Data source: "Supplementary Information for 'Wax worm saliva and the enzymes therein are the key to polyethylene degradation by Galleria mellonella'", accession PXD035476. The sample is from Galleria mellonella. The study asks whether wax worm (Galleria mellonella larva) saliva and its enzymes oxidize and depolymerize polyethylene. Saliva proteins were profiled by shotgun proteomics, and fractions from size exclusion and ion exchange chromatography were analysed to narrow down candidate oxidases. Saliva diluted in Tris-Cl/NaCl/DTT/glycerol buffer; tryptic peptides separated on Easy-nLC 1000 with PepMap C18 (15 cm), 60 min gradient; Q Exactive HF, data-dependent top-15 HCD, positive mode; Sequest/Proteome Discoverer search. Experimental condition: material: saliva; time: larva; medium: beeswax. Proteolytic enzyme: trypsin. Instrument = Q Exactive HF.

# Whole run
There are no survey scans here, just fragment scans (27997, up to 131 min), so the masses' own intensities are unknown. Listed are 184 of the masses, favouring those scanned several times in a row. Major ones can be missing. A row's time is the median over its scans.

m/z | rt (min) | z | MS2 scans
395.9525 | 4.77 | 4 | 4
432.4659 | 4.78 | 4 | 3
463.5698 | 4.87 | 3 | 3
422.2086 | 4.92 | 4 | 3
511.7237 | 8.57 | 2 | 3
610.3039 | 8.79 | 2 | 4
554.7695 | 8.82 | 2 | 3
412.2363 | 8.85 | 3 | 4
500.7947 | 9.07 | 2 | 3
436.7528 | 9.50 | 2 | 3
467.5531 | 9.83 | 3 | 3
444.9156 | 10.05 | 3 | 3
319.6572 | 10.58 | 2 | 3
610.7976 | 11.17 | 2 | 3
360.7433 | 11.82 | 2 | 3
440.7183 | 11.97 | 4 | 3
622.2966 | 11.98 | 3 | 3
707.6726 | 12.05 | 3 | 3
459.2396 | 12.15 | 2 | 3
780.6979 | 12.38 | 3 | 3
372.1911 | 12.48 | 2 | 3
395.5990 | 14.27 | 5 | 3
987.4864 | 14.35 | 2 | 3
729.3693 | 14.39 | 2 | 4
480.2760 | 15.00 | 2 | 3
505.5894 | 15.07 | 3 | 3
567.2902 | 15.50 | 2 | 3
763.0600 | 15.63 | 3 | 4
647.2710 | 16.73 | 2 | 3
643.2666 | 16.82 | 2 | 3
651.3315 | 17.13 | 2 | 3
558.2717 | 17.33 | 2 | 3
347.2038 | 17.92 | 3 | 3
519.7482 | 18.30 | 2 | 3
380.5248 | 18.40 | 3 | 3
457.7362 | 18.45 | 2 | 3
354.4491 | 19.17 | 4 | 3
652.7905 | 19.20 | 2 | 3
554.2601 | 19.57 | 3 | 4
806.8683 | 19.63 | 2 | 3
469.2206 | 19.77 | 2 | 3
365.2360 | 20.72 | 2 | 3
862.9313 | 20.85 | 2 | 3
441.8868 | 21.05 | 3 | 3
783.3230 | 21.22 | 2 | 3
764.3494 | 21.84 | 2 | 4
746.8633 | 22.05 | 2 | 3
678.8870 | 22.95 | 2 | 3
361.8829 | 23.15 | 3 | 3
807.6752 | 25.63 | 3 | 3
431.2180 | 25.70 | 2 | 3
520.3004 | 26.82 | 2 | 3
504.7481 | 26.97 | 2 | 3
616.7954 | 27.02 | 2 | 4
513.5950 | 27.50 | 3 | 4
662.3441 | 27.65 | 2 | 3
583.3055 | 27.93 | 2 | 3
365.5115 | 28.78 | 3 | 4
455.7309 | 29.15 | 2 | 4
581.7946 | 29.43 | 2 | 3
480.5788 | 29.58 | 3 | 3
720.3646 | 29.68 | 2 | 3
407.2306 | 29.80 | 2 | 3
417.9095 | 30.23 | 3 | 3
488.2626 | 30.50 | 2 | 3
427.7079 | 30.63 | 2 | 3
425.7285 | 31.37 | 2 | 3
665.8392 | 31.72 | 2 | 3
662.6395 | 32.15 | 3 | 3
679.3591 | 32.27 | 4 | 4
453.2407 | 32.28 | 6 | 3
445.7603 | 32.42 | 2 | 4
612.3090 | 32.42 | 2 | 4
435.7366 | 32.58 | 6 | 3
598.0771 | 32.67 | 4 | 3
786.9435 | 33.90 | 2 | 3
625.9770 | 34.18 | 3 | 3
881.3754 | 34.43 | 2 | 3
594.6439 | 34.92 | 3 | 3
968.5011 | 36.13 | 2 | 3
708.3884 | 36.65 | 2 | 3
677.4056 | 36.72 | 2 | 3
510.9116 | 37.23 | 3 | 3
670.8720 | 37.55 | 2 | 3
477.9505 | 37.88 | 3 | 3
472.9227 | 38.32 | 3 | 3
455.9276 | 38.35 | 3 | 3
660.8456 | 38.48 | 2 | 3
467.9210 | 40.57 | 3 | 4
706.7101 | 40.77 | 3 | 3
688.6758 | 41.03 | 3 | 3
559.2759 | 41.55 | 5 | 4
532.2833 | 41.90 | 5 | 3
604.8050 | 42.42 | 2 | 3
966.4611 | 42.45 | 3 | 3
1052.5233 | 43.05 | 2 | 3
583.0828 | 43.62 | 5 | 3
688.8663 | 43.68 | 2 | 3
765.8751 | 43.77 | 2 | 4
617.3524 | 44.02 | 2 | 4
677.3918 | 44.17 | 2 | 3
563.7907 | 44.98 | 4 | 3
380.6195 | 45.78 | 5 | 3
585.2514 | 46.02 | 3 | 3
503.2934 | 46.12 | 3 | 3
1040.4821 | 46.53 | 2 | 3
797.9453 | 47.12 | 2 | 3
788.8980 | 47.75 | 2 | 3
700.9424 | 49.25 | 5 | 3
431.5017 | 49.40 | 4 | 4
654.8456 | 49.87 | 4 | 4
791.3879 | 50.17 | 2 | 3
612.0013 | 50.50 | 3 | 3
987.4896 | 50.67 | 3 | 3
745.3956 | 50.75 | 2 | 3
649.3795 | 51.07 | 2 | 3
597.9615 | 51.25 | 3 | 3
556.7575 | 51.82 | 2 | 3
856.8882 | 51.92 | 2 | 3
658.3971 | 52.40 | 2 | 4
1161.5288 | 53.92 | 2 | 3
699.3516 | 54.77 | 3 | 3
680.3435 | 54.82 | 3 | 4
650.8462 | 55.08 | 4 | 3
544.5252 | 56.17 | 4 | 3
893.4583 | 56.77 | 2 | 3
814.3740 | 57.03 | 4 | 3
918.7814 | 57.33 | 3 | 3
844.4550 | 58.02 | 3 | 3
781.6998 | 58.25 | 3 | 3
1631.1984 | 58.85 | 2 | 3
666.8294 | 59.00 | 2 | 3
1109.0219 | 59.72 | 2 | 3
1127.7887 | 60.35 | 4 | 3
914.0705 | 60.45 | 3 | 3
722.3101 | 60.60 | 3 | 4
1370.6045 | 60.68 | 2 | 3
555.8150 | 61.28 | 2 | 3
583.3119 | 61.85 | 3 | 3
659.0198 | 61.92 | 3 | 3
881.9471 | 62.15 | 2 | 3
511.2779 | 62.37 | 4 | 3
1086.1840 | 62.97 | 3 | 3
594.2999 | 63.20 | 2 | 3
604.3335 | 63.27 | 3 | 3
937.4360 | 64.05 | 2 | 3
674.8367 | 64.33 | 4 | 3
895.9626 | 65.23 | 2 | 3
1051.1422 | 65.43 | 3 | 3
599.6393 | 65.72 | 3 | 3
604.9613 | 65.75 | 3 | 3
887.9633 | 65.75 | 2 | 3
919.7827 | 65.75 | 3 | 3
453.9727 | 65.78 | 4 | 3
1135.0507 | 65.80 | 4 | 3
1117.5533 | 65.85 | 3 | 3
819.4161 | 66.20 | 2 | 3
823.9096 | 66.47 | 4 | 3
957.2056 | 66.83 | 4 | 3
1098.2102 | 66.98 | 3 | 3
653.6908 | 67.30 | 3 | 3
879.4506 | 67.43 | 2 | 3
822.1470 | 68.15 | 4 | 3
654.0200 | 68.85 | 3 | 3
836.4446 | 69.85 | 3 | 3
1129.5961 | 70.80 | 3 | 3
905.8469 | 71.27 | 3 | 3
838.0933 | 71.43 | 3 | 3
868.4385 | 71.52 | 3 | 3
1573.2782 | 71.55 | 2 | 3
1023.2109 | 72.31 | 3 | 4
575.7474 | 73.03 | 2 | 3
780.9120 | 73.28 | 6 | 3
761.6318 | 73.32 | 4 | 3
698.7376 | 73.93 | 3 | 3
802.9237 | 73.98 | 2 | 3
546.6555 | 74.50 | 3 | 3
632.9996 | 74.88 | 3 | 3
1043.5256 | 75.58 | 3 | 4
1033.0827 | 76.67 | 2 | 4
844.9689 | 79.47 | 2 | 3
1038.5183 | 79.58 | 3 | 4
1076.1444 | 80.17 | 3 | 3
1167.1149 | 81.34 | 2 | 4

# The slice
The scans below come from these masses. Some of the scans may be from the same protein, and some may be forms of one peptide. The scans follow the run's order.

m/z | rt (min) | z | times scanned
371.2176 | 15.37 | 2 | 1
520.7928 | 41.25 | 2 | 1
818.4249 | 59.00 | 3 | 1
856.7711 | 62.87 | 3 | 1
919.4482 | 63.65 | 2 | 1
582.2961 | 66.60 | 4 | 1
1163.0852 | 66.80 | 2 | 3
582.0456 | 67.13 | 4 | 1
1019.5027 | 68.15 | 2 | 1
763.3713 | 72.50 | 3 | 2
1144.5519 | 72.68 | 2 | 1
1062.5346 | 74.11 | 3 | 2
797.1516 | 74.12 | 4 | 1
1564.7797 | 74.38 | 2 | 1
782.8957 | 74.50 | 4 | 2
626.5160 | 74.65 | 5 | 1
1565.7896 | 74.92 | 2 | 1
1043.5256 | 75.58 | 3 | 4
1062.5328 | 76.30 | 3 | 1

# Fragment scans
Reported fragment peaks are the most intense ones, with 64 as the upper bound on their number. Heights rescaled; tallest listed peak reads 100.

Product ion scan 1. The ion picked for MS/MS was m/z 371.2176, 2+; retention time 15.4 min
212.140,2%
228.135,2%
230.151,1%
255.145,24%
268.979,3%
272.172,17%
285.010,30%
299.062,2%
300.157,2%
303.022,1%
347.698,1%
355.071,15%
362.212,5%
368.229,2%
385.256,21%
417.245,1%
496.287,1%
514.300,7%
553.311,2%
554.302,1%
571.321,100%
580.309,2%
First choice: GLGEIPR
Match probability: 98%
Assignments: y5+ = 571.321 | y2-NH3+ = 255.145 | y3+ = 385.256 | y2+ = 272.172 | y4+ = 514.300 | precursor-H2O++ = 362.212 | b3+ = 228.135 | y5-H2O+ = 553.311 | y3-NH3+ = 368.229 | internal-LGE = 300.157 | y4-H2O+ = 496.287

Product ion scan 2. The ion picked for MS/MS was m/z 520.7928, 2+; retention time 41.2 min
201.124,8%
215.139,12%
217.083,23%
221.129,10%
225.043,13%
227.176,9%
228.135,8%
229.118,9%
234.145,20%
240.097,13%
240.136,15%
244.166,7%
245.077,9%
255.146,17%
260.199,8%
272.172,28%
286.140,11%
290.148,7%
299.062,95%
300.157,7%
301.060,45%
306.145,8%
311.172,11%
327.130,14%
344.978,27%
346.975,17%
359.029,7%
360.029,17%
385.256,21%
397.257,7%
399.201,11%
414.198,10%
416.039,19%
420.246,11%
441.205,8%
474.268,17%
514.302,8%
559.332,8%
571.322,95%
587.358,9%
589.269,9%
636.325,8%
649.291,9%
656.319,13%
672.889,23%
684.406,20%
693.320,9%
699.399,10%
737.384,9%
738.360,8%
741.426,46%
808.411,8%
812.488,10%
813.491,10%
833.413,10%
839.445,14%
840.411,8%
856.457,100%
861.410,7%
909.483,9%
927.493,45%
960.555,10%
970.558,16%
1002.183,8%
Compared with scan 1, the neutral mass is about 299.15 Da heavier. Shared peaks include scan 1's y2+, y3+, y4+ and y5+.
First choice: LAN[Deamidated]GLGEIPR
Match probability: 99%
Assignments: y8+ = 856.457 | y5+ = 571.322 | y7+ = 741.426 | y9+ = 927.493 | y2+ = 272.172 | y3+ = 385.256 | y6+ = 684.406 | y2-NH3+ = 255.146 | b7+ = 656.319 | internal-N[Deamidated]GL = 286.140 | y9-H2O+ = 909.483 | y4+ = 514.302 | internal-GLG = 228.135 | b3+ = 300.157

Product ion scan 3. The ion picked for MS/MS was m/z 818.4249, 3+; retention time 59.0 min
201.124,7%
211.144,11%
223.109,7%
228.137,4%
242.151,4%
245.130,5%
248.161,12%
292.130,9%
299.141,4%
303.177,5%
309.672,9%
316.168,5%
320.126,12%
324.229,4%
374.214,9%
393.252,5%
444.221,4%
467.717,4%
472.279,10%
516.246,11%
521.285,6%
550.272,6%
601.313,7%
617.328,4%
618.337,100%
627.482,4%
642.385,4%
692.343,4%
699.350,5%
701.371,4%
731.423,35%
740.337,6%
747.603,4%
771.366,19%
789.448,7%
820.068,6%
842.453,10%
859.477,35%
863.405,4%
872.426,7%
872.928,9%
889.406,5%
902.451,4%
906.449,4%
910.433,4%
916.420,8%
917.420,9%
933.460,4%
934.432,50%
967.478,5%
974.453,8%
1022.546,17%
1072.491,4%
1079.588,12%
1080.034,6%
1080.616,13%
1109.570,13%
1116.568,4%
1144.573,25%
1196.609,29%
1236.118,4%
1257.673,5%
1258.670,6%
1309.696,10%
First choice: KYQTSYYPLLSSYQLPFAQR
Match probability: 99%
Assignments: y5+ = 618.337 | b7+ = 934.432 | y7+ = 859.477 | y6+ = 731.423 | y10+ = 1196.609 | b9+ = 1144.573 | b6+ = 771.366 | y8+ = 1022.546 | y9+ = 1109.570 | b8++ = 516.246 | internal-PL = 211.144 | y7-NH3+ = 842.453 | y11+ = 1309.696 | internal-YQ = 292.130 | y3+ = 374.214 | b7-NH3+ = 917.420 | y5++ = 309.672 | b7-H2O+ = 916.420 | internal-LS = 201.124 | y5-NH3+ = 601.313 | y4+ = 521.285 | b10+ iso1 = 1258.670 | internal-PF = 245.130 | b10+ = 1257.673 | internal-PFA = 316.168 | y2+ = 303.177 | b7++ = 467.717 | internal-PLL = 324.229 | a9+ = 1116.568 | internal-QL = 242.151

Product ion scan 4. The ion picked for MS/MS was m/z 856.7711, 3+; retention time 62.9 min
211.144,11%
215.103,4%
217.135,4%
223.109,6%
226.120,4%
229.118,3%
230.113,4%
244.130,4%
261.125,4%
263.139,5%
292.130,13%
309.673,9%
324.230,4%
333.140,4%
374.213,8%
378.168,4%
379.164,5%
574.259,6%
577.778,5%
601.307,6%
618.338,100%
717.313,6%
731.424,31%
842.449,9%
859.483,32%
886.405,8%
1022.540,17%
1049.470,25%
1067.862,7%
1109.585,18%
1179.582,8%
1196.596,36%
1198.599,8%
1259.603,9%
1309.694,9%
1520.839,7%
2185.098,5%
Against scan 3, the neutral mass is about 115.04 Da heavier. Recurring here: scan 3's y5+, y5++, y6+, y7+, y8+, y9+, y10+ and y11+. Shifted by that mass: that scan's b6+ to 886.405 (b7+ here), b7+ to 1049.470 (b8+ here), b9+ to 1259.603 (b10+ here).
First choice: DKYQTSYYPLLSSYQLPFAQR
Match probability: 99%
Assignments: y5+ = 618.338 | y10+ = 1196.596 | y7+ = 859.483 | y6+ = 731.424 | b8+ = 1049.470 | y9+ = 1109.585 | y8+ = 1022.540 | internal-YQ = 292.130 | internal-PL = 211.144 | b10+ = 1259.603 | y11+ = 1309.694 | y5++ = 309.673 | y7-NH3+ = 842.449 | b7+ = 886.405 | y10-NH3+ = 1179.582 | y3+ = 374.213 | y5-NH3+ = 601.307 | internal-SYQ = 379.164 | internal-PLL = 324.230 | internal-QT = 230.113 | internal-YP = 261.125 | b2-H2O+ = 226.120 | b2+ = 244.130

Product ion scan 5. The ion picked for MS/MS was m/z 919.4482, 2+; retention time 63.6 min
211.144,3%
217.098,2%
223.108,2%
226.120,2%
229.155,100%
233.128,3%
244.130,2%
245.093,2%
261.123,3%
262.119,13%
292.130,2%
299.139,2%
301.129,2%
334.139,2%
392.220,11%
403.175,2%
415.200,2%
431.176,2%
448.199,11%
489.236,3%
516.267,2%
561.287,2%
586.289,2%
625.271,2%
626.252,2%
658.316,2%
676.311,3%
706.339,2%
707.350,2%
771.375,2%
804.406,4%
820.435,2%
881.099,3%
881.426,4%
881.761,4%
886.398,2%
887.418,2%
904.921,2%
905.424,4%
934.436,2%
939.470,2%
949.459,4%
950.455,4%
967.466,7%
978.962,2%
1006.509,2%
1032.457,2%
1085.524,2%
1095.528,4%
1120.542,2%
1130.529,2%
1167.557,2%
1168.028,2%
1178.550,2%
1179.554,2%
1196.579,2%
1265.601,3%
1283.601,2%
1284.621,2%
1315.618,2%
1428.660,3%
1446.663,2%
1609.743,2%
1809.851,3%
First choice: FNWLDKYQTSYYPL
Match probability: 99%
Assignments: y2+ = 229.155 | b2+ = 262.119 | b3+ = 448.199 | y3+ = 392.220 | b7+ = 967.466 | b7-NH3+ = 950.455 | b7-H2O+ = 949.459 | b6+ = 804.406 | b8+ = 1095.528 | internal-YP = 261.123 | y2-H2O+ = 211.144 | internal-YP-CO = 233.128 | b5+ = 676.311 | b10-H2O+ = 1265.601 | b11-H2O+ = 1428.660 | internal-WLD = 415.200 | b10+ = 1283.601 | b2-NH3+ = 245.093 | b11+ = 1446.663 | internal-YQ = 292.130 | b4+ = 561.287 | internal-NW = 301.129 | b9-NH3+ = 1179.554 | b12+ = 1609.743 | b9+ = 1196.579 | a7+ = 939.470 | internal-DK = 244.130 | b3-NH3+ = 431.176

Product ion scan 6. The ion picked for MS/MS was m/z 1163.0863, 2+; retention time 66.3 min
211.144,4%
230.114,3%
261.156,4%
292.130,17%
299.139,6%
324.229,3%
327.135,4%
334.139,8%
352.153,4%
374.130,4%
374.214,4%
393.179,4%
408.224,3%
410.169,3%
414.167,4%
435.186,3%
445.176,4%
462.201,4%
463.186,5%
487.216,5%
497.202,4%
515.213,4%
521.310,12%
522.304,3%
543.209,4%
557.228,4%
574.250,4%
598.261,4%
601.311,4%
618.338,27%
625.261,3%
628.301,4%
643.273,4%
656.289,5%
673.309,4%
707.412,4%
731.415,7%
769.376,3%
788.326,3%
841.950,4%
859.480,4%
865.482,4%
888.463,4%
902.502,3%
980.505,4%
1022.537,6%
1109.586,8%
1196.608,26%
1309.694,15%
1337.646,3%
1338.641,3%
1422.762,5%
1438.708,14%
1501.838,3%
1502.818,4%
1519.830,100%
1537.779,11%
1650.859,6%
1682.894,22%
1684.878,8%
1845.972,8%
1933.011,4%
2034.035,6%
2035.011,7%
Relative to scan 3, this peptide measures about 128.09 Da lighter. The peaks in common include scan 3's y3+, y5+, y6+, y7+, y8+, y9+, y10+ and y11+. Moved by the same mass: that scan's b6+ to 643.273 (b5+ here).
First choice: YQTSYYPLLSSYQLPFAQR
Match probability: 99%
Assignments: y13+ = 1519.830 | y5+ = 618.338 | y10+ = 1196.608 | y14+ = 1682.894 | b2+ = 292.130 | y11+ = 1309.694 | y9+ = 1109.586 | y15+ = 1845.972 | internal-TSY-H2O = 334.139 | y6+ = 731.415 | y17+ = 2034.035 | internal-YY-CO = 299.139 | y8+ = 1022.537 | b4-NH3+ = 463.186 | b3+ = 393.179 | internal-TSYY = 515.213 | b5+ = 643.273 | y5-NH3+ = 601.311 | b4-H2O+ = 462.201 | internal-YY = 327.135 | internal-SYY = 414.167 | y13-NH3+ = 1502.818 | y7+ = 859.480 | internal-TSY = 352.153 | y14++ = 841.950 | y3+ = 374.214 | internal-PL = 211.144 | internal-QT = 230.114 | internal-PLL = 324.229 | b6-H2O+ = 788.326 | b5-H2O+ = 625.261

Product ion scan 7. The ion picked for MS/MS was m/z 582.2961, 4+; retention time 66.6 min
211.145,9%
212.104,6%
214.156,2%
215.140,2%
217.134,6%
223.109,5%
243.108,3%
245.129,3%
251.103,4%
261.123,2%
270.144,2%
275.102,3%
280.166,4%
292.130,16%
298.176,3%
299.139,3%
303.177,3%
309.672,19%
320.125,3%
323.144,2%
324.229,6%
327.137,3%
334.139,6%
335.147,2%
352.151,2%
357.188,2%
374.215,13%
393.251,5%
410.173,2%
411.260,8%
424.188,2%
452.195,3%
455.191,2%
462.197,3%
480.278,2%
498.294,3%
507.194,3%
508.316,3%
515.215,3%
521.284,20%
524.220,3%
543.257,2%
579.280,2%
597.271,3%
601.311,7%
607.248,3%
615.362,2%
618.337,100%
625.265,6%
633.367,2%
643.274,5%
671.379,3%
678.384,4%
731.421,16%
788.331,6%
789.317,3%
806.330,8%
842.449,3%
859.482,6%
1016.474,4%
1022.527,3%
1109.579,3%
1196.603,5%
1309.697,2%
First choice: YQTSYYPLLSSYQLPFAQR picked at isotope +1
Match probability: 99%
Assignments: y5+ = 618.337 | y4+ = 521.284 | y5++ = 309.672 | b2+ = 292.130 | y6+ = 731.421 | y3+ = 374.215 | internal-PL = 211.145 | b6+ = 806.330 | internal-PLLS = 411.260 | y5-NH3+ = 601.311 | b6-H2O+ = 788.331 | b5-H2O+ = 625.265 | y7+ = 859.482 | internal-PF-CO = 217.134 | internal-TSY-H2O = 334.139 | internal-PLL = 324.229 | b5+ = 643.274 | y10+ = 1196.603 | internal-SY-CO = 223.109 | b8+ = 1016.474 | internal-SY = 251.103 | internal-PF = 245.129 | internal-TSYY = 515.215 | b2-NH3+ = 275.102 | internal-PLLSS = 498.294 | internal-YY-CO = 299.139 | y9+ = 1109.579 | y2+ = 303.177 | b6-NH3+ = 789.317 | internal-YY = 327.137 | y7-NH3+ = 842.449 | b4-H2O+ = 462.197 | y3-NH3+ = 357.188 | internal-YYP = 424.188 | y11+ = 1309.697 | internal-TSY = 352.151 | internal-YP = 261.123

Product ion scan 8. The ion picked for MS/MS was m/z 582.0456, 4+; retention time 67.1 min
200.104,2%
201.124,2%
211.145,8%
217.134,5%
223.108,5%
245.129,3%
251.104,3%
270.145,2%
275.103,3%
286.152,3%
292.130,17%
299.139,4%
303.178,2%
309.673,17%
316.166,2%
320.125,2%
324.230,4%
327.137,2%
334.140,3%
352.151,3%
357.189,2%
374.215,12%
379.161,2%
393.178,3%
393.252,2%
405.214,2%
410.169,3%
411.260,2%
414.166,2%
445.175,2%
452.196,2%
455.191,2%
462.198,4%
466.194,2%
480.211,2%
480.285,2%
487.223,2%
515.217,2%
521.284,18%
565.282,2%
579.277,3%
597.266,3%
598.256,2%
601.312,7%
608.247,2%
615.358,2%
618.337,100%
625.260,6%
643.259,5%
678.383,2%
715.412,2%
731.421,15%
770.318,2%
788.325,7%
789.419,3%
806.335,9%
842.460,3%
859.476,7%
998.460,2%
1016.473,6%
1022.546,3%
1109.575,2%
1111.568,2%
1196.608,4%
The same neutral mass as scan 6, in a different charge state. Shared peaks include that scan's b3+, y3+, y5+, y6+, y7+, y8+, y9+ and y10+.
First choice: YQTSYYPLLSSYQLPFAQR
Match probability: 99%
Assignments: y5+ = 618.337 | y4+ = 521.284 | y5++ = 309.673 | b2+ = 292.130 | y6+ = 731.421 | y3+ = 374.215 | b6+ = 806.335 | internal-PL = 211.145 | b6-H2O+ = 788.325 | y7+ = 859.476 | y5-NH3+ = 601.312 | b5-H2O+ = 625.260 | b8+ = 1016.473 | internal-PF-CO = 217.134 | internal-SY-CO = 223.108 | internal-PLL = 324.230 | y10+ = 1196.608 | b4-H2O+ = 462.198 | internal-YY-CO = 299.139 | internal-TSY-H2O = 334.140 | b2-NH3+ = 275.103 | internal-PF = 245.129 | internal-TSY = 352.151 | y7-NH3+ = 842.460 | y8+ = 1022.546 | internal-SY = 251.104 | b3+ = 393.178 | y2-NH3+ = 286.152 | y9+ = 1109.575 | internal-PFA = 316.166 | internal-YY = 327.137 | y3-NH3+ = 357.189 | internal-SYQ = 379.161 | internal-PLLS = 411.260 | b8-H2O+ = 998.460 | b4+ = 480.211 | internal-AQ = 200.104 | internal-SSYQ = 466.194 | internal-TSYY = 515.217 | internal-LS = 201.124 | internal-YQL = 405.214 | internal-SYY = 414.166 | y2+ = 303.178

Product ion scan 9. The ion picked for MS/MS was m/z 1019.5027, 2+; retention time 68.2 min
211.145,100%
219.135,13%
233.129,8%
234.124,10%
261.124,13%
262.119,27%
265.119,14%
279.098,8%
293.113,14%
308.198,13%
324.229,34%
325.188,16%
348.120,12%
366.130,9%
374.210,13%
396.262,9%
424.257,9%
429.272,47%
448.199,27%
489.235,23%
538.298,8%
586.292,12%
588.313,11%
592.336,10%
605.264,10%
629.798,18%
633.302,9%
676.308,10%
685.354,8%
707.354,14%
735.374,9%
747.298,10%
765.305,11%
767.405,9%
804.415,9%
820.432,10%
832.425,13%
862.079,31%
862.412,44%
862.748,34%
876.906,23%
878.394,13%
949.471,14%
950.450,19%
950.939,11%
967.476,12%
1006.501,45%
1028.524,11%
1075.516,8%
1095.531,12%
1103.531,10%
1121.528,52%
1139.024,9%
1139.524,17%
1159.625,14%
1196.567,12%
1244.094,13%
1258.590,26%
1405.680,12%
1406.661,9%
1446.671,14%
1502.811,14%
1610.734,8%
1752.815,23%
Relative to scan 5, the neutral mass is about 200.11 Da heavier. The peaks in common include that scan's b2+, b3+, b5+, b7+, b8+, b9+ and b11+. Shifted by that mass: that scan's y2+ to 429.272 (y4+ here), y3+ to 592.336 (y5+ here).
First choice: FNWLDKYQTSYYPLLS
Match probability: 99%
Assignments: y4+ = 429.272 | internal-PLL = 324.229 | b3+ = 448.199 | b2+ = 262.119 | b7-NH3+ = 950.450 | b11+ = 1446.671 | internal-YPL = 374.210 | y2+ = 219.135 | b7+ = 967.476 | b9+ = 1196.567 | b8+ = 1095.531 | a2+ = 234.124 | y5+ = 592.336 | b5+ = 676.308 | b10-H2O++ = 633.302

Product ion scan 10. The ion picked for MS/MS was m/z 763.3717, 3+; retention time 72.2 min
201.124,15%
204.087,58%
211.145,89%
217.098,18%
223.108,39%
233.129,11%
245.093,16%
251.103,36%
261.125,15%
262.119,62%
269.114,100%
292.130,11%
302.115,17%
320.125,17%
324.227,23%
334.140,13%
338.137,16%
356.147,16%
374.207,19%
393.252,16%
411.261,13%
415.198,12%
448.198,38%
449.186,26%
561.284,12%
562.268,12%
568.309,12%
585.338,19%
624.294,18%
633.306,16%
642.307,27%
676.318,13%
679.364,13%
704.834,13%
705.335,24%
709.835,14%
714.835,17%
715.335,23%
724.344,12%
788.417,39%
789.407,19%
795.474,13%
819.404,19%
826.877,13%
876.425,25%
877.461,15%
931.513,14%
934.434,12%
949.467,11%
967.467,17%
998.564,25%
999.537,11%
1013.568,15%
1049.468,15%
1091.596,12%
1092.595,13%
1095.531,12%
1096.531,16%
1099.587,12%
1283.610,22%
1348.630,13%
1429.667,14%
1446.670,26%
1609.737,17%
Relative to scan 9, this peptide measures about 250.10 Da heavier. Shared peaks include scan 9's b2+, b3+, b5+, b7+, b8+ and b11+. Moved by the same mass: scan 9's y4+ to 679.364 (y6+ here).
First choice: FNWLDKYQTSYYPLLSSY
Match probability: 99%
Assignments: y2+ = 269.114 | b2+ = 262.119 | b3+ = 448.198 | y2-H2O+ = 251.103 | b10++ = 642.307 | b11+ = 1446.670 | internal-PLL = 324.227 | b11-H2O++ iso1 = 715.335 | b10+ = 1283.610 | internal-YPL = 374.207 | b11-H2O++ = 714.835 | b12+ = 1609.737 | b7+ = 967.467 | y3-H2O+ = 338.137 | y3+ = 356.147 | b10-H2O++ = 633.306 | b2-NH3+ = 245.093 | b8+ iso1 = 1096.531 | b5+ = 676.318 | y6+ = 679.364 | internal-PLLS = 411.261 | b4+ = 561.284 | b8+ = 1095.531 | internal-WLD = 415.198 | b7-H2O+ = 949.467

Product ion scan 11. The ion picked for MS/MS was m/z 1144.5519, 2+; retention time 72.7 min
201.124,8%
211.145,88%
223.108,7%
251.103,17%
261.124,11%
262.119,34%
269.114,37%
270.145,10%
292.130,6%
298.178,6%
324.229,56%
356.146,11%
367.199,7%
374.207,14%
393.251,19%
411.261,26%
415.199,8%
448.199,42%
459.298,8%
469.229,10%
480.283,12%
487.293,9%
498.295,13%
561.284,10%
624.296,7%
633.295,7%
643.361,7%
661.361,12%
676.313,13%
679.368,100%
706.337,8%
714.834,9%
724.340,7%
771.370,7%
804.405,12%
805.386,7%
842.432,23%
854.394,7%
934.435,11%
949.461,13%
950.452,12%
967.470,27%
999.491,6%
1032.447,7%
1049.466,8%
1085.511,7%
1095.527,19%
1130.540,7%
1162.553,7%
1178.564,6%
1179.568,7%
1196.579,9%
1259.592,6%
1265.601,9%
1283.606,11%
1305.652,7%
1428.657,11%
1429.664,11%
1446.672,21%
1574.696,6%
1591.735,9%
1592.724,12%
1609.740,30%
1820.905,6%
Same neutral mass as scan 10, at another charge and at about the same time. Recurring here: scan 10's b7+, b8+, b10+, b11+, b12+, y2+, y3+ and y6+.
First choice: FNWLDKYQTSYYPLLSSY
Match probability: 99%
Assignments: y6+ = 679.368 | internal-PL = 211.145 | internal-PLL = 324.229 | b3+ = 448.199 | y2+ = 269.114 | b2+ = 262.119 | b12+ = 1609.740 | b7+ = 967.470 | internal-PLLS = 411.261 | y7+ = 842.432 | b11+ = 1446.672 | b8+ = 1095.527 | y2-H2O+ = 251.103 | internal-YPL = 374.207 | b5+ = 676.313 | b7-H2O+ = 949.461 | internal-PLLSS = 498.295 | y6-H2O+ = 661.361 | b7-NH3+ = 950.452 | b6+ = 804.405 | y3+ = 356.146 | b11-H2O+ iso1 = 1429.664 | internal-YP = 261.124 | b10+ = 1283.606 | b11-H2O+ = 1428.657 | y4+ = 469.229 | b4+ = 561.284 | b12-H2O+ = 1591.735 | internal-YPLL = 487.293 | b11-H2O++ = 714.834 | b10-H2O+ = 1265.601 | b9+ = 1196.579 | internal-WLD = 415.199 | internal-LS = 201.124 | b9-H2O+ iso1 = 1179.568 | internal-YQ = 292.130 | b9-H2O+ = 1178.564

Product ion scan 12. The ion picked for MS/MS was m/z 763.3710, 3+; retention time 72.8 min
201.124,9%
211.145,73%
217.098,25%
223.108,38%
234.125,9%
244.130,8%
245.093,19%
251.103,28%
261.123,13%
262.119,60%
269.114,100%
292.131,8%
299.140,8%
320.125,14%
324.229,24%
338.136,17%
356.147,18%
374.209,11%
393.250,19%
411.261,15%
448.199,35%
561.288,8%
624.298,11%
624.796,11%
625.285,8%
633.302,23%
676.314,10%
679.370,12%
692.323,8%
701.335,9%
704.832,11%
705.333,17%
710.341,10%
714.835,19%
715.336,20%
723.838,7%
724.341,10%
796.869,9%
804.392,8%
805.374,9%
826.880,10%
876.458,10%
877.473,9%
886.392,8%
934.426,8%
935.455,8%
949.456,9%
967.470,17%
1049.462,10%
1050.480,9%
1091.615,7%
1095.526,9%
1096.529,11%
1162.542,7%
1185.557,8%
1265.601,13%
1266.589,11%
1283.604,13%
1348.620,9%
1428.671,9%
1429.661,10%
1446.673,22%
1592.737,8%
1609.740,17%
Same neutral mass as scan 11, at another charge and at about the same time. Shared peaks include scan 11's b7+, b8+, b10+, b11+, b12+, y2+, y3+ and y6+.
First choice: FNWLDKYQTSYYPLLSSY
Match probability: 99%
Assignments: y2+ = 269.114 | internal-PL = 211.145 | b2+ = 262.119 | b3+ = 448.199 | y2-H2O+ = 251.103 | internal-PLL = 324.229 | b10-H2O++ = 633.302 | b11+ = 1446.673 | b11-NH3++ = 715.336 | b2-NH3+ = 245.093 | b11-H2O++ = 714.835 | y3+ = 356.147 | b7+ = 967.470 | b12+ = 1609.740 | y3-H2O+ = 338.136 | internal-PLLS = 411.261 | b10+ = 1283.604 | internal-YP = 261.123 | b10-H2O+ = 1265.601 | y6+ = 679.370 | internal-YPL = 374.209 | b8+ iso1 = 1096.529 | b10-NH3+ = 1266.589 | b11++ iso1 = 724.341 | b5+ = 676.314 | b11-NH3+ = 1429.661 | b12++ = 805.374 | a2+ = 234.125 | b8+ = 1095.526 | b7-H2O+ = 949.456 | internal-LS = 201.124 | b12-NH3++ = 796.869 | b11-H2O+ = 1428.671 | internal-YQ = 292.131 | internal-DK = 244.130 | b4+ = 561.288 | b11++ = 723.838

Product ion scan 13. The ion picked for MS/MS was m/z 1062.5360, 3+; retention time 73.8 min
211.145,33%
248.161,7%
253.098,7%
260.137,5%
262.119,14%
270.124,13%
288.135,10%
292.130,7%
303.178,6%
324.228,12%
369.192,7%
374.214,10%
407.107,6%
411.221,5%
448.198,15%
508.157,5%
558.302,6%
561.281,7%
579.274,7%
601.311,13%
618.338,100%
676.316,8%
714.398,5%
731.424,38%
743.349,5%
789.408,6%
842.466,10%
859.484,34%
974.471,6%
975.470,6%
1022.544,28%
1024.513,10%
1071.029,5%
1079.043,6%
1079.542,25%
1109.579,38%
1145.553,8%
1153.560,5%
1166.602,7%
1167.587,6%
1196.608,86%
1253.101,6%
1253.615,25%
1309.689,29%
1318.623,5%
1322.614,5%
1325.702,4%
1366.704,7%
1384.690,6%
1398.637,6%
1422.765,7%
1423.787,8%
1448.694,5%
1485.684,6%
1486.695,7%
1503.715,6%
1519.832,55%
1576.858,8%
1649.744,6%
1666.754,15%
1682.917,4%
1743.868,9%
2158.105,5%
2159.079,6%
Compared with scan 4, this peptide measures about 617.29 Da heavier. The peaks in common include that scan's y3+, y5+, y6+, y7+, y8+, y9+, y10+ and y11+. Moved by the same mass: scan 4's b7+ to 1503.715 (b11+ here), b8+ to 1666.754 (b12+ here).
First choice: FNWLDK[Carbamidomethyl]YQTSYYPLLSSYQLPFAQR
Match probability: 65%
Alternative assignments: FNWLD[Carbamidomethyl]KYQTSYYPLLSSYQLPFAQR [5%]
The site of the modification is ambiguous.
Assignments for the first candidate: y5+ = 618.338 | y10+ = 1196.608 | y13+ = 1519.832 | y6+ = 731.424 | y9+ = 1109.579 | y7+ = 859.484 | internal-PL = 211.145 | y11+ = 1309.689 | y8+ = 1022.544 | b9+ = 1253.615 | b3+ = 448.198 | b12+ = 1666.754 | b2+ = 262.119 | y5-NH3+ = 601.311 | internal-PLL = 324.228 | y3+ = 374.214 | y7-NH3+ = 842.466 | b5+ = 676.316 | b4+ = 561.281 | y12+ = 1422.765 | b11-H2O+ iso1 = 1486.695 | internal-YQ = 292.130 | b12-NH3+ = 1649.744 | b11+ = 1503.715 | y2+ = 303.178 | b11-H2O+ = 1485.684 | b11-H2O++ = 743.349 | b10-H2O+ = 1322.614 | y6-NH3+ = 714.398 | y14+ = 1682.917

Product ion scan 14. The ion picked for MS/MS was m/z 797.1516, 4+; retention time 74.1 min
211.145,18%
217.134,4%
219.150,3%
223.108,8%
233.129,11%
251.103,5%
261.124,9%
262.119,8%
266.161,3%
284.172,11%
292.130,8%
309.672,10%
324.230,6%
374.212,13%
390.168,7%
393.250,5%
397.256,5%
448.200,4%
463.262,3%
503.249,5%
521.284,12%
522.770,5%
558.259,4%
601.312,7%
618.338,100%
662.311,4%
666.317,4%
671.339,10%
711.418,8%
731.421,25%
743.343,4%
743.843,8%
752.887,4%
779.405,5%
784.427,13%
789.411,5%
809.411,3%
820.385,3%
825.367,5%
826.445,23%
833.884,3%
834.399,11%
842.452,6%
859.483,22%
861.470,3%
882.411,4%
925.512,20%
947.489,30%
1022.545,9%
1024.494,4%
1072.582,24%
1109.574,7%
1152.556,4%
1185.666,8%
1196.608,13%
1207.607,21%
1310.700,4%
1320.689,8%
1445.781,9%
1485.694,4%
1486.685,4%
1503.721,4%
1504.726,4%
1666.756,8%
Relative to scan 4, the neutral mass is about 617.29 Da heavier. Recurring here: that scan's y3+, y5+, y5++, y6+, y7+, y8+, y9+ and y10+. Moved by the same mass: scan 4's b8+ to 1666.756 (b12+ here).
First choice: FNWLDK[Carbamidomethyl]YQTSYYPLLSSYQLPFAQR
Match probability: 50%
Alternative assignments: FNWLD[Carbamidomethyl]KYQTSYYPLLSSYQLPFAQR [20%]
The site of the modification is ambiguous.
Assignments for the first candidate: y5+ = 618.338 | y6+ = 731.421 | y7+ = 859.483 | internal-PL = 211.145 | y3+ = 374.212 | y10+ = 1196.608 | y4+ = 521.284 | internal-YP-CO = 233.129 | y5++ = 309.672 | internal-YP = 261.124 | y8+ = 1022.545 | internal-YQ = 292.130 | b11-NH3++ = 743.843 | b2+ = 262.119 | b12+ = 1666.756 | internal-SY-CO = 223.108 | y9+ = 1109.574 | y5-NH3+ = 601.312 | y7-NH3+ = 842.452 | internal-PLL = 324.230 | b12-NH3++ = 825.367 | internal-SY = 251.103 | b11-H2O+ iso1 = 1486.685 | b7+ = 1024.494 | b3+ = 448.200 | b11-H2O++ = 743.343 | b11-H2O+ = 1485.694 | b13++ = 882.411 | b8+ = 1152.556 | b10-NH3++ = 662.311 | b12++ = 833.884

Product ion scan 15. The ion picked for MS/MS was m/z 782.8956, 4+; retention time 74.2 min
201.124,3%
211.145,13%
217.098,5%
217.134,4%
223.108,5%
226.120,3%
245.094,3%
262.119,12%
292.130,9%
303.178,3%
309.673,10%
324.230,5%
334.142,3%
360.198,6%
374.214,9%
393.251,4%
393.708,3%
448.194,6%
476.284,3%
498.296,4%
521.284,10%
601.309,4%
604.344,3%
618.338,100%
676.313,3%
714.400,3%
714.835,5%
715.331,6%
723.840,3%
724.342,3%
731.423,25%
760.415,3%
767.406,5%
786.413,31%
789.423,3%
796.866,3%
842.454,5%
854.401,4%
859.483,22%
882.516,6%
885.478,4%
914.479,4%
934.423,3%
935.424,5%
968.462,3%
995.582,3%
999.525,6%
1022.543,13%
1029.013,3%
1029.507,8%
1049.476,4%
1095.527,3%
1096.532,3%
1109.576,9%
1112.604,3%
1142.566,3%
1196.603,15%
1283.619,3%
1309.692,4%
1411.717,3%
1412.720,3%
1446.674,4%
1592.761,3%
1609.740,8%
Against scan 4, this peptide measures about 560.26 Da heavier. The peaks in common include that scan's y5+, y5++, y6+, y7+, y8+, y9+, y10+ and y11+. Shifted by that mass: scan 4's b7+ to 1446.674 (b11+ here), b8+ to 1609.740 (b12+ here).
First choice: FNWLDKYQTSYYPLLSSYQLPFAQR
Match probability: 99%
Assignments: y5+ = 618.338 | y6+ = 731.423 | y7+ = 859.483 | y10+ = 1196.603 | internal-PL = 211.145 | y8+ = 1022.543 | b2+ = 262.119 | y4+ = 521.284 | y5++ = 309.673 | internal-YQ = 292.130 | y9+ = 1109.576 | y3+ = 374.214 | b12+ = 1609.740 | b11-NH3++ = 715.331 | internal-PLL = 324.230 | y7-NH3+ = 842.454 | b11-H2O++ = 714.835 | y5-NH3+ = 601.309 | b11+ = 1446.674 | y15-H2O++ = 914.479 | y11+ = 1309.692 | internal-PLLSS = 498.296 | y2+ = 303.178 | b2-NH3+ = 245.094 | b10+ = 1283.619 | internal-LS = 201.124 | y13++ = 760.415 | b11++ iso1 = 724.342 | b8+ iso1 = 1096.532 | b5+ = 676.313 | b8+ = 1095.527 | b12-NH3++ = 796.866 | b11++ = 723.840 | y6-NH3+ = 714.400

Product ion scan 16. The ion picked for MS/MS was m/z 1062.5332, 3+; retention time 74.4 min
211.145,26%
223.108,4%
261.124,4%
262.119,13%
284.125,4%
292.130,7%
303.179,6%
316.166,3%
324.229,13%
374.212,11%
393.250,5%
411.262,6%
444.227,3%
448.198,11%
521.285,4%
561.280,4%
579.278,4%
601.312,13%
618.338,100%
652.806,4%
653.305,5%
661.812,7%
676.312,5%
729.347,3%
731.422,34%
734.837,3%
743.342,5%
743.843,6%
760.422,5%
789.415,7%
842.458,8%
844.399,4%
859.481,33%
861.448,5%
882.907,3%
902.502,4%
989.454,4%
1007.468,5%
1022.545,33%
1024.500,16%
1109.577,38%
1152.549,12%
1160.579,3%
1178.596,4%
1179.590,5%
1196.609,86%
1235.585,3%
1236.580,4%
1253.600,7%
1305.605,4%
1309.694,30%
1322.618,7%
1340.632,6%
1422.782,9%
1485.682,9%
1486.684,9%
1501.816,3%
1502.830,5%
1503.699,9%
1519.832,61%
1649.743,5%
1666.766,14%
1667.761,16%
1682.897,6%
Compared with scan 15, the neutral mass is about 57.02 Da heavier. The peaks in common include scan 15's y5+, y6+, y7+, y8+, y9+, y10+, y11+ and y13++. Moved by the same mass: scan 15's b8+ to 1152.549, b10+ to 1340.632, b11+ to 1503.699, b12+ to 1666.766.
First choice: FNWLDK[Carbamidomethyl]YQTSYYPLLSSYQLPFAQR
Match probability: 70%
Assignments: y5+ = 618.338 | y10+ = 1196.609 | y13+ = 1519.832 | y9+ = 1109.577 | y6+ = 731.422 | y7+ = 859.481 | y8+ = 1022.545 | y11+ = 1309.694 | internal-PL = 211.145 | b7+ = 1024.500 | b12+ iso1 = 1667.761 | b12+ = 1666.766 | internal-PLL = 324.229 | b2+ = 262.119 | y5-NH3+ = 601.312 | b8+ = 1152.549 | y3+ = 374.212 | b3+ = 448.198 | b11-H2O+ iso1 = 1486.684 | y12+ = 1422.782 | b11+ = 1503.699 | b11-H2O+ = 1485.682 | y7-NH3+ = 842.458 | internal-YQ = 292.130 | b10-H2O++ = 661.812 | b9+ = 1253.600 | b10-H2O+ = 1322.618 | internal-PLLS = 411.262 | y2+ = 303.179 | y14+ = 1682.897 | b11-NH3++ = 743.843 | b10+ = 1340.632 | y13++ = 760.422 | y10-NH3+ = 1179.590 | b5+ = 676.312 | b11-H2O++ = 743.342 | y13-H2O+ iso1 = 1502.830 | b12-NH3+ = 1649.743 | b7-NH3+ = 1007.468 | b6-NH3+ = 844.399 | y4+ = 521.285 | b4+ = 561.280 | y10-H2O+ = 1178.596 | internal-YP = 261.124 | b9-NH3+ = 1236.580 | b9-H2O+ = 1235.585 | internal-PFAQ = 444.227 | y13-H2O+ = 1501.816 | internal-PFA = 316.166

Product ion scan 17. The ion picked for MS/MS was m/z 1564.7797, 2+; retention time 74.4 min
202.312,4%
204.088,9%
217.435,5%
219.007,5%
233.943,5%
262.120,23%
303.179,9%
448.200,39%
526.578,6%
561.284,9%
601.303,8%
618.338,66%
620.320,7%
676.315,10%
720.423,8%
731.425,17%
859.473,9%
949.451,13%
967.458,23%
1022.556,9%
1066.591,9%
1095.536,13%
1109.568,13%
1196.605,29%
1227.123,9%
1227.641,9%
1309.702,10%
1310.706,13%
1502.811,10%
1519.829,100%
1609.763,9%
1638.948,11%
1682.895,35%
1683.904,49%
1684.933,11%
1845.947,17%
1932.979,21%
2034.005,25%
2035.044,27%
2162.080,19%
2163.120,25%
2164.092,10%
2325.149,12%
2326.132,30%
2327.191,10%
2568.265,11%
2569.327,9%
Same neutral mass as scan 15, at another charge and at about the same time. The peaks in common include scan 15's y2+, y5+, y6+, y7+, y8+, y9+, y10+ and y11+.
First choice: FNWLDKYQTSYYPLLSSYQLPFAQR
Match probability: 99%
Assignments: y13+ = 1519.829 | y5+ = 618.338 | y14+ iso1 = 1683.904 | b3+ = 448.200 | y14+ = 1682.895 | y10+ = 1196.605 | y17+ = 2034.005 | b7+ = 967.458 | b2+ = 262.120 | b15+ = 1932.979 | y18+ = 2162.080 | y6+ = 731.425 | y15+ = 1845.947 | b8+ = 1095.536 | b7-H2O+ = 949.451 | y9+ = 1109.568 | y11+ iso1 = 1310.706 | y19+ = 2325.149 | y21+ = 2568.265 | b5+ = 676.315 | y13-NH3+ = 1502.811 | y11+ = 1309.702 | b4+ = 561.284 | y20++ = 1227.123 | b12+ = 1609.763 | y2+ = 303.179 | y7+ = 859.473 | y8+ = 1022.556 | y5-NH3+ = 601.303

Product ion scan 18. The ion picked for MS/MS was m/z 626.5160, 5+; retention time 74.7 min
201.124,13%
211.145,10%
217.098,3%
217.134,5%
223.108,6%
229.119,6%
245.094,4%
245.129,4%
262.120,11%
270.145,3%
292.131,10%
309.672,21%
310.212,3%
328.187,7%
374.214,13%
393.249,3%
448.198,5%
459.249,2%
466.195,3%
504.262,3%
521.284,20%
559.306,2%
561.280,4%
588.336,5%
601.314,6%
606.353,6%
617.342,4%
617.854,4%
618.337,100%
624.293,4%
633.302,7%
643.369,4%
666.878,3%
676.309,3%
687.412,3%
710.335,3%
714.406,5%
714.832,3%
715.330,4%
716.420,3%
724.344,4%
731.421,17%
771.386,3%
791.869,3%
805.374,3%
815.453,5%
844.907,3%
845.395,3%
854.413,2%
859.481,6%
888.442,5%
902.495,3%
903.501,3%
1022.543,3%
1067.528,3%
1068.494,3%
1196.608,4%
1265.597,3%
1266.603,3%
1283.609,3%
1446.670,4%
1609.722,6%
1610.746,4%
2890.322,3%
The same neutral mass as scan 17, at another charge and at about the same time. Recurring here: scan 17's b3+, b4+, b5+, y5+, y6+, y7+, y8+ and y10+.
First choice: FNWLDKYQTSYYPLLSSYQLPFAQR
Match probability: 99%
Assignments: y5+ = 618.337 | y5++ = 309.672 | y4+ = 521.284 | y6+ = 731.421 | y3+ = 374.214 | internal-LS = 201.124 | b2+ = 262.120 | internal-YQ = 292.131 | internal-PL = 211.145 | b10-H2O++ = 633.302 | y5-NH3+ = 601.314 | y7+ = 859.481 | internal-LD = 229.119 | b12+ = 1609.722 | internal-PF-CO = 217.134 | b3+ = 448.198 | b11-NH3++ = 715.330 | b4+ = 561.280 | internal-PF = 245.129 | y10+ = 1196.608 | b11+ = 1446.670 | b2-NH3+ = 245.094 | y8+ = 1022.543 | b10+ = 1283.609 | b12++ = 805.374 | b5+ = 676.309 | b11-H2O++ = 714.832 | internal-SSYQ = 466.195 | y4-NH3+ = 504.262 | b10-H2O+ iso1 = 1266.603 | b10-H2O+ = 1265.597

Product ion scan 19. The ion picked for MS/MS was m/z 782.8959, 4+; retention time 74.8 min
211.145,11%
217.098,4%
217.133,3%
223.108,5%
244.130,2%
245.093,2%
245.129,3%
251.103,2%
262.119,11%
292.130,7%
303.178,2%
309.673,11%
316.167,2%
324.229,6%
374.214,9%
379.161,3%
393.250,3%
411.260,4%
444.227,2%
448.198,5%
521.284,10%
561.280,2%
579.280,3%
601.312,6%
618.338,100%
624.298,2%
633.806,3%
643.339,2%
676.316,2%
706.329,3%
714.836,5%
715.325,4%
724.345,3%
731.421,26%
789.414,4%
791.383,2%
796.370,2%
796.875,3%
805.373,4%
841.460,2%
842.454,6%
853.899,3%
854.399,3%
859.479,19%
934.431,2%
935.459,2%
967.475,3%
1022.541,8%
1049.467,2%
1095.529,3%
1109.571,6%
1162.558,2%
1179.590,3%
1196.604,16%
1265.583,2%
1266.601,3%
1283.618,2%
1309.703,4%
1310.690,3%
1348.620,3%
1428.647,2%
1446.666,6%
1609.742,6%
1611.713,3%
Same precursor as scan 15. Shared peaks include that scan's y5+, y5++, y6+, y7+, y8+, y9+, y10+ and y11+.
First choice: FNWLDKYQTSYYPLLSSYQLPFAQR
Match probability: 99%
Assignments: y5+ = 618.338 | y6+ = 731.421 | y7+ = 859.479 | y10+ = 1196.604 | internal-PL = 211.145 | y5++ = 309.673 | b2+ = 262.119 | y4+ = 521.284 | y3+ = 374.214 | y8+ = 1022.541 | internal-YQ = 292.130 | y5-NH3+ = 601.312 | b11+ = 1446.666 | b12+ = 1609.742 | y9+ = 1109.571 | internal-PLL = 324.229 | y7-NH3+ = 842.454 | b11-H2O++ = 714.836 | internal-SY-CO = 223.108 | b3+ = 448.198 | b11-NH3++ = 715.325 | y11+ = 1309.703 | internal-PLLS = 411.260 | b12++ = 805.373 | internal-PF-CO = 217.133 | b12-H2O++ iso1 = 796.875 | b13++ iso1 = 854.399 | b7+ = 967.475 | y10-NH3+ = 1179.590 | b8+ = 1095.529 | b10-NH3+ = 1266.601 | internal-PF = 245.129 | internal-SYQ = 379.161 | b13++ = 853.899 | internal-SY = 251.103 | b12-H2O++ = 796.370 | b2-NH3+ = 245.093 | internal-PFAQ = 444.227 | b10+ = 1283.618 | b5+ = 676.316 | b11-H2O+ = 1428.647 | internal-PFA = 316.167 | b10-H2O+ = 1265.583 | b4+ = 561.280 | y2+ = 303.178 | internal-DK = 244.130

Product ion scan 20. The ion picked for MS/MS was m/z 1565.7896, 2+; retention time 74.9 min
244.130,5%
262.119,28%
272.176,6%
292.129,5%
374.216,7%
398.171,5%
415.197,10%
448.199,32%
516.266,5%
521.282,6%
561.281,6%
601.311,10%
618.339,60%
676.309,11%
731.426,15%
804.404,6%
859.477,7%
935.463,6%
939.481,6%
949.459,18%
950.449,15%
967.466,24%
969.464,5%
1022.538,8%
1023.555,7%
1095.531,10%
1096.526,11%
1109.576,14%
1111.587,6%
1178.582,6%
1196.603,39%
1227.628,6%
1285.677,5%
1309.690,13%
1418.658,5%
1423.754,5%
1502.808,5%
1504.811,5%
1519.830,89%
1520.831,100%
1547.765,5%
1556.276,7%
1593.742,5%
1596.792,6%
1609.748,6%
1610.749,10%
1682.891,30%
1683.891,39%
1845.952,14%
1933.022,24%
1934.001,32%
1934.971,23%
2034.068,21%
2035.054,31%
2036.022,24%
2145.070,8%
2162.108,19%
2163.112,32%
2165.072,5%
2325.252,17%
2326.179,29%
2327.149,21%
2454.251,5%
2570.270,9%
First choice: FNWLDKYQTSYYPLLSSYQLPFAQR picked at isotope +2
Match probability: 99%
Assignments: y13+ iso1 = 1520.831 | y13+ = 1519.830 | y5+ = 618.339 | y14+ iso1 = 1683.891 | y10+ = 1196.603 | b3+ = 448.199 | y18+ iso1 = 2163.112 | y14+ = 1682.891 | b2+ = 262.119 | y16+ = 1933.022 | b7+ = 967.466 | y17+ = 2034.068 | y18+ = 2162.108 | b7-H2O+ = 949.459 | y6+ = 731.426 | b7-NH3+ = 950.449 | y9+ = 1109.576 | y15+ = 1845.952 | y11+ = 1309.690 | b5+ = 676.309 | b8+ iso1 = 1096.526 | b12+ iso1 = 1610.749 | y5-NH3+ = 601.311 | b8+ = 1095.531 | internal-WLD = 415.197 | y8+ = 1022.538 | y18-NH3+ = 2145.070 | y7+ = 859.477 | y3+ = 374.216 | precursor-NH3++ = 1556.276 | b6+ = 804.404 | b9-H2O+ = 1178.582 | y4+ = 521.282 | b12+ = 1609.748 | b4+ = 561.281 | y13-NH3+ = 1502.808 | internal-DK = 244.130 | internal-YQ = 292.129

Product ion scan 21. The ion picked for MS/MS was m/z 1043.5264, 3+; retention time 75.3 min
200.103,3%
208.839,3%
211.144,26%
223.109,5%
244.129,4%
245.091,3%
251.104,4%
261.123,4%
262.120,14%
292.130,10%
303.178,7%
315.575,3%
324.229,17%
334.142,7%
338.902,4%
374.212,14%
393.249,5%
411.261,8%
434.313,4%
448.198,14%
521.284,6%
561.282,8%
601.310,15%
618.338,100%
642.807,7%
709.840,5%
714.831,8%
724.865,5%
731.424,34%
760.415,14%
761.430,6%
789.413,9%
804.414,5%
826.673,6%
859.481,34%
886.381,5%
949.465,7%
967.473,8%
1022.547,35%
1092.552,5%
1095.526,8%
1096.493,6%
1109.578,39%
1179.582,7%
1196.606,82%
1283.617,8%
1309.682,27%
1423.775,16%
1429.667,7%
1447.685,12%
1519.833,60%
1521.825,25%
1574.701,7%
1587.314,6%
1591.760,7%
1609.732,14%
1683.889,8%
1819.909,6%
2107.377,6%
The same neutral mass as scan 19, in a different charge state. Shared peaks include scan 19's y4+, y5+, y6+, y7+, y8+, y9+, y10+ and y11+.
First choice: FNWLDKYQTSYYPLLSSYQLPFAQR
Match probability: 99%
Assignments: y5+ = 618.338 | y10+ = 1196.606 | y13+ = 1519.833 | y9+ = 1109.578 | y8+ = 1022.547 | y6+ = 731.424 | y7+ = 859.481 | y11+ = 1309.682 | internal-PL = 211.144 | internal-PLL = 324.229 | y5-NH3+ = 601.310 | b12+ = 1609.732 | y13++ = 760.415 | b2+ = 262.120 | y3+ = 374.212 | b3+ = 448.198 | internal-YQ = 292.130 | b7+ = 967.473 | internal-PLLS = 411.261 | b8+ = 1095.526 | b4+ = 561.282 | b10+ = 1283.617 | b11-H2O++ = 714.831 | y2+ = 303.178 | b7-H2O+ = 949.465 | b11-NH3+ = 1429.667 | y10-NH3+ = 1179.582 | y4+ = 521.284 | b6+ = 804.414 | internal-SY-CO = 223.109 | y9-NH3+ = 1092.552 | internal-YP = 261.123 | internal-DK = 244.129 | internal-SY = 251.104 | internal-AQ = 200.103 | b2-NH3+ = 245.091

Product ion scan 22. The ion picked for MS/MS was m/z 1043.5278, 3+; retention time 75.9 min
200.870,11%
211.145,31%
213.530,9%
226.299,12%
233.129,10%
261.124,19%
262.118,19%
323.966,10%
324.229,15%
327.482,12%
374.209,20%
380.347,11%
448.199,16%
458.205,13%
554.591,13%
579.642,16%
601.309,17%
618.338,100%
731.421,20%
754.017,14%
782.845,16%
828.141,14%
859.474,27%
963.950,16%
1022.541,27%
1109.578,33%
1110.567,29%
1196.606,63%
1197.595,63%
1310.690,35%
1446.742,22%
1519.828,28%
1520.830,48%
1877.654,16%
The same precursor as scan 21. Shared peaks include scan 21's b3+, y5+, y6+, y7+, y8+, y9+, y10+ and y13+.
First choice: FNWLDKYQTSYYPLLSSYQLPFAQR
Match probability: 90%
Assignments: y5+ = 618.338 | y10+ = 1196.606 | y13+ iso1 = 1520.830 | y9+ = 1109.578 | internal-PL = 211.145 | y13+ = 1519.828 | y8+ = 1022.541 | y7+ = 859.474 | internal-YPL = 374.209 | y6+ = 731.421 | internal-YP = 261.124 | b2+ = 262.118 | y5-NH3+ = 601.309 | b3+ = 448.199 | internal-PLL = 324.229 | internal-YP-CO = 233.129

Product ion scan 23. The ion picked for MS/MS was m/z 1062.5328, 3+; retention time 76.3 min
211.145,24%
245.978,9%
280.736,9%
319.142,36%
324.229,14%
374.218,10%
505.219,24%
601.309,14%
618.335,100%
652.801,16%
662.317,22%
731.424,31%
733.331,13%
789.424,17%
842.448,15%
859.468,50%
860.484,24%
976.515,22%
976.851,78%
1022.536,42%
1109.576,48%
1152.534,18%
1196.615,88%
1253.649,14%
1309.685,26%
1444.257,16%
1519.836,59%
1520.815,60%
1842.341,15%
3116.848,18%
Against scan 22, the neutral mass is about 57.01 Da heavier. The peaks in common include that scan's y5+, y6+, y7+, y8+, y9+, y10+ and y13+. Shifted by that mass: that scan's b2+ to 319.142, b3+ to 505.219.
First choice: [Carbamidomethyl]-FNWLDKYQTSYYPLLSSYQLPFAQR
Match probability: 70%
Assignments: y5+ = 618.335 | y10+ = 1196.615 | y13+ = 1519.836 | y7+ = 859.468 | y9+ = 1109.576 | y8+ = 1022.536 | b2+ = 319.142 | y6+ = 731.424 | y11+ = 1309.685 | internal-PL = 211.145 | b3+ = 505.219 | b10-NH3++ = 662.317 | b8+ = 1152.534 | y7-NH3+ = 842.448 | internal-PLL = 324.229 | y5-NH3+ = 601.309 | b5+ = 733.331 | y3+ = 374.218

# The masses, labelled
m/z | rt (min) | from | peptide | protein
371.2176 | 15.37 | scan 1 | GLGEIPR | LOC113516268
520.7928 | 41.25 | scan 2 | LAN[Deamidated]GLGEIPR | LOC113516268
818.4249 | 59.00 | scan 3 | KYQTSYYPLLSSYQLPFAQR | LOC113516268
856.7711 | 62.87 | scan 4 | DKYQTSYYPLLSSYQLPFAQR | LOC113516268
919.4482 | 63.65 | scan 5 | FNWLDKYQTSYYPL | LOC113516268
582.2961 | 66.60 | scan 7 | YQTSYYPLLSSYQLPFAQR picked at isotope +1 | LOC113516268
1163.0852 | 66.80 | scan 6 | YQTSYYPLLSSYQLPFAQR | LOC113516268
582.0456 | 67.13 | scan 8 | YQTSYYPLLSSYQLPFAQR | LOC113516268
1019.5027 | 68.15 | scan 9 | FNWLDKYQTSYYPLLS | LOC113516268
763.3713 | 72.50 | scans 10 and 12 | FNWLDKYQTSYYPLLSSY | LOC113516268
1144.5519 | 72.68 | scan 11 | FNWLDKYQTSYYPLLSSY | LOC113516268
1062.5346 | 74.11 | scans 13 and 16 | FNWLDK[Carbamidomethyl]YQTSYYPLLSSYQLPFAQR (uncertain) | LOC113516268, if the peptide is right
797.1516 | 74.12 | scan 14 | FNWLDK[Carbamidomethyl]YQTSYYPLLSSYQLPFAQR (uncertain) | LOC113516268, if the peptide is right
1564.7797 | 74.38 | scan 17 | FNWLDKYQTSYYPLLSSYQLPFAQR | LOC113516268
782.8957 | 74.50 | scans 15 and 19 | FNWLDKYQTSYYPLLSSYQLPFAQR | LOC113516268
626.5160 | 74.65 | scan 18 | FNWLDKYQTSYYPLLSSYQLPFAQR | LOC113516268
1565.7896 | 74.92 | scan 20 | FNWLDKYQTSYYPLLSSYQLPFAQR picked at isotope +2 | LOC113516268
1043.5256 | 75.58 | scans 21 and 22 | FNWLDKYQTSYYPLLSSYQLPFAQR | LOC113516268
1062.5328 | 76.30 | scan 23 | [Carbamidomethyl]-FNWLDKYQTSYYPLLSSYQLPFAQR (uncertain) | LOC113516268, if the peptide is right

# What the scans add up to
- Scans 1, 2, 3, 4, 5, 6, 7, 8, 9, 10, 11, 12, 15, 17, 18, 19, 20, 21 and 22: 9 peptides of Arylphorin (LOC113516268, Q24995). These scans cover residues 282-316 of its 702 residues. Scans 13, 14, 16 and 23 may belong here too.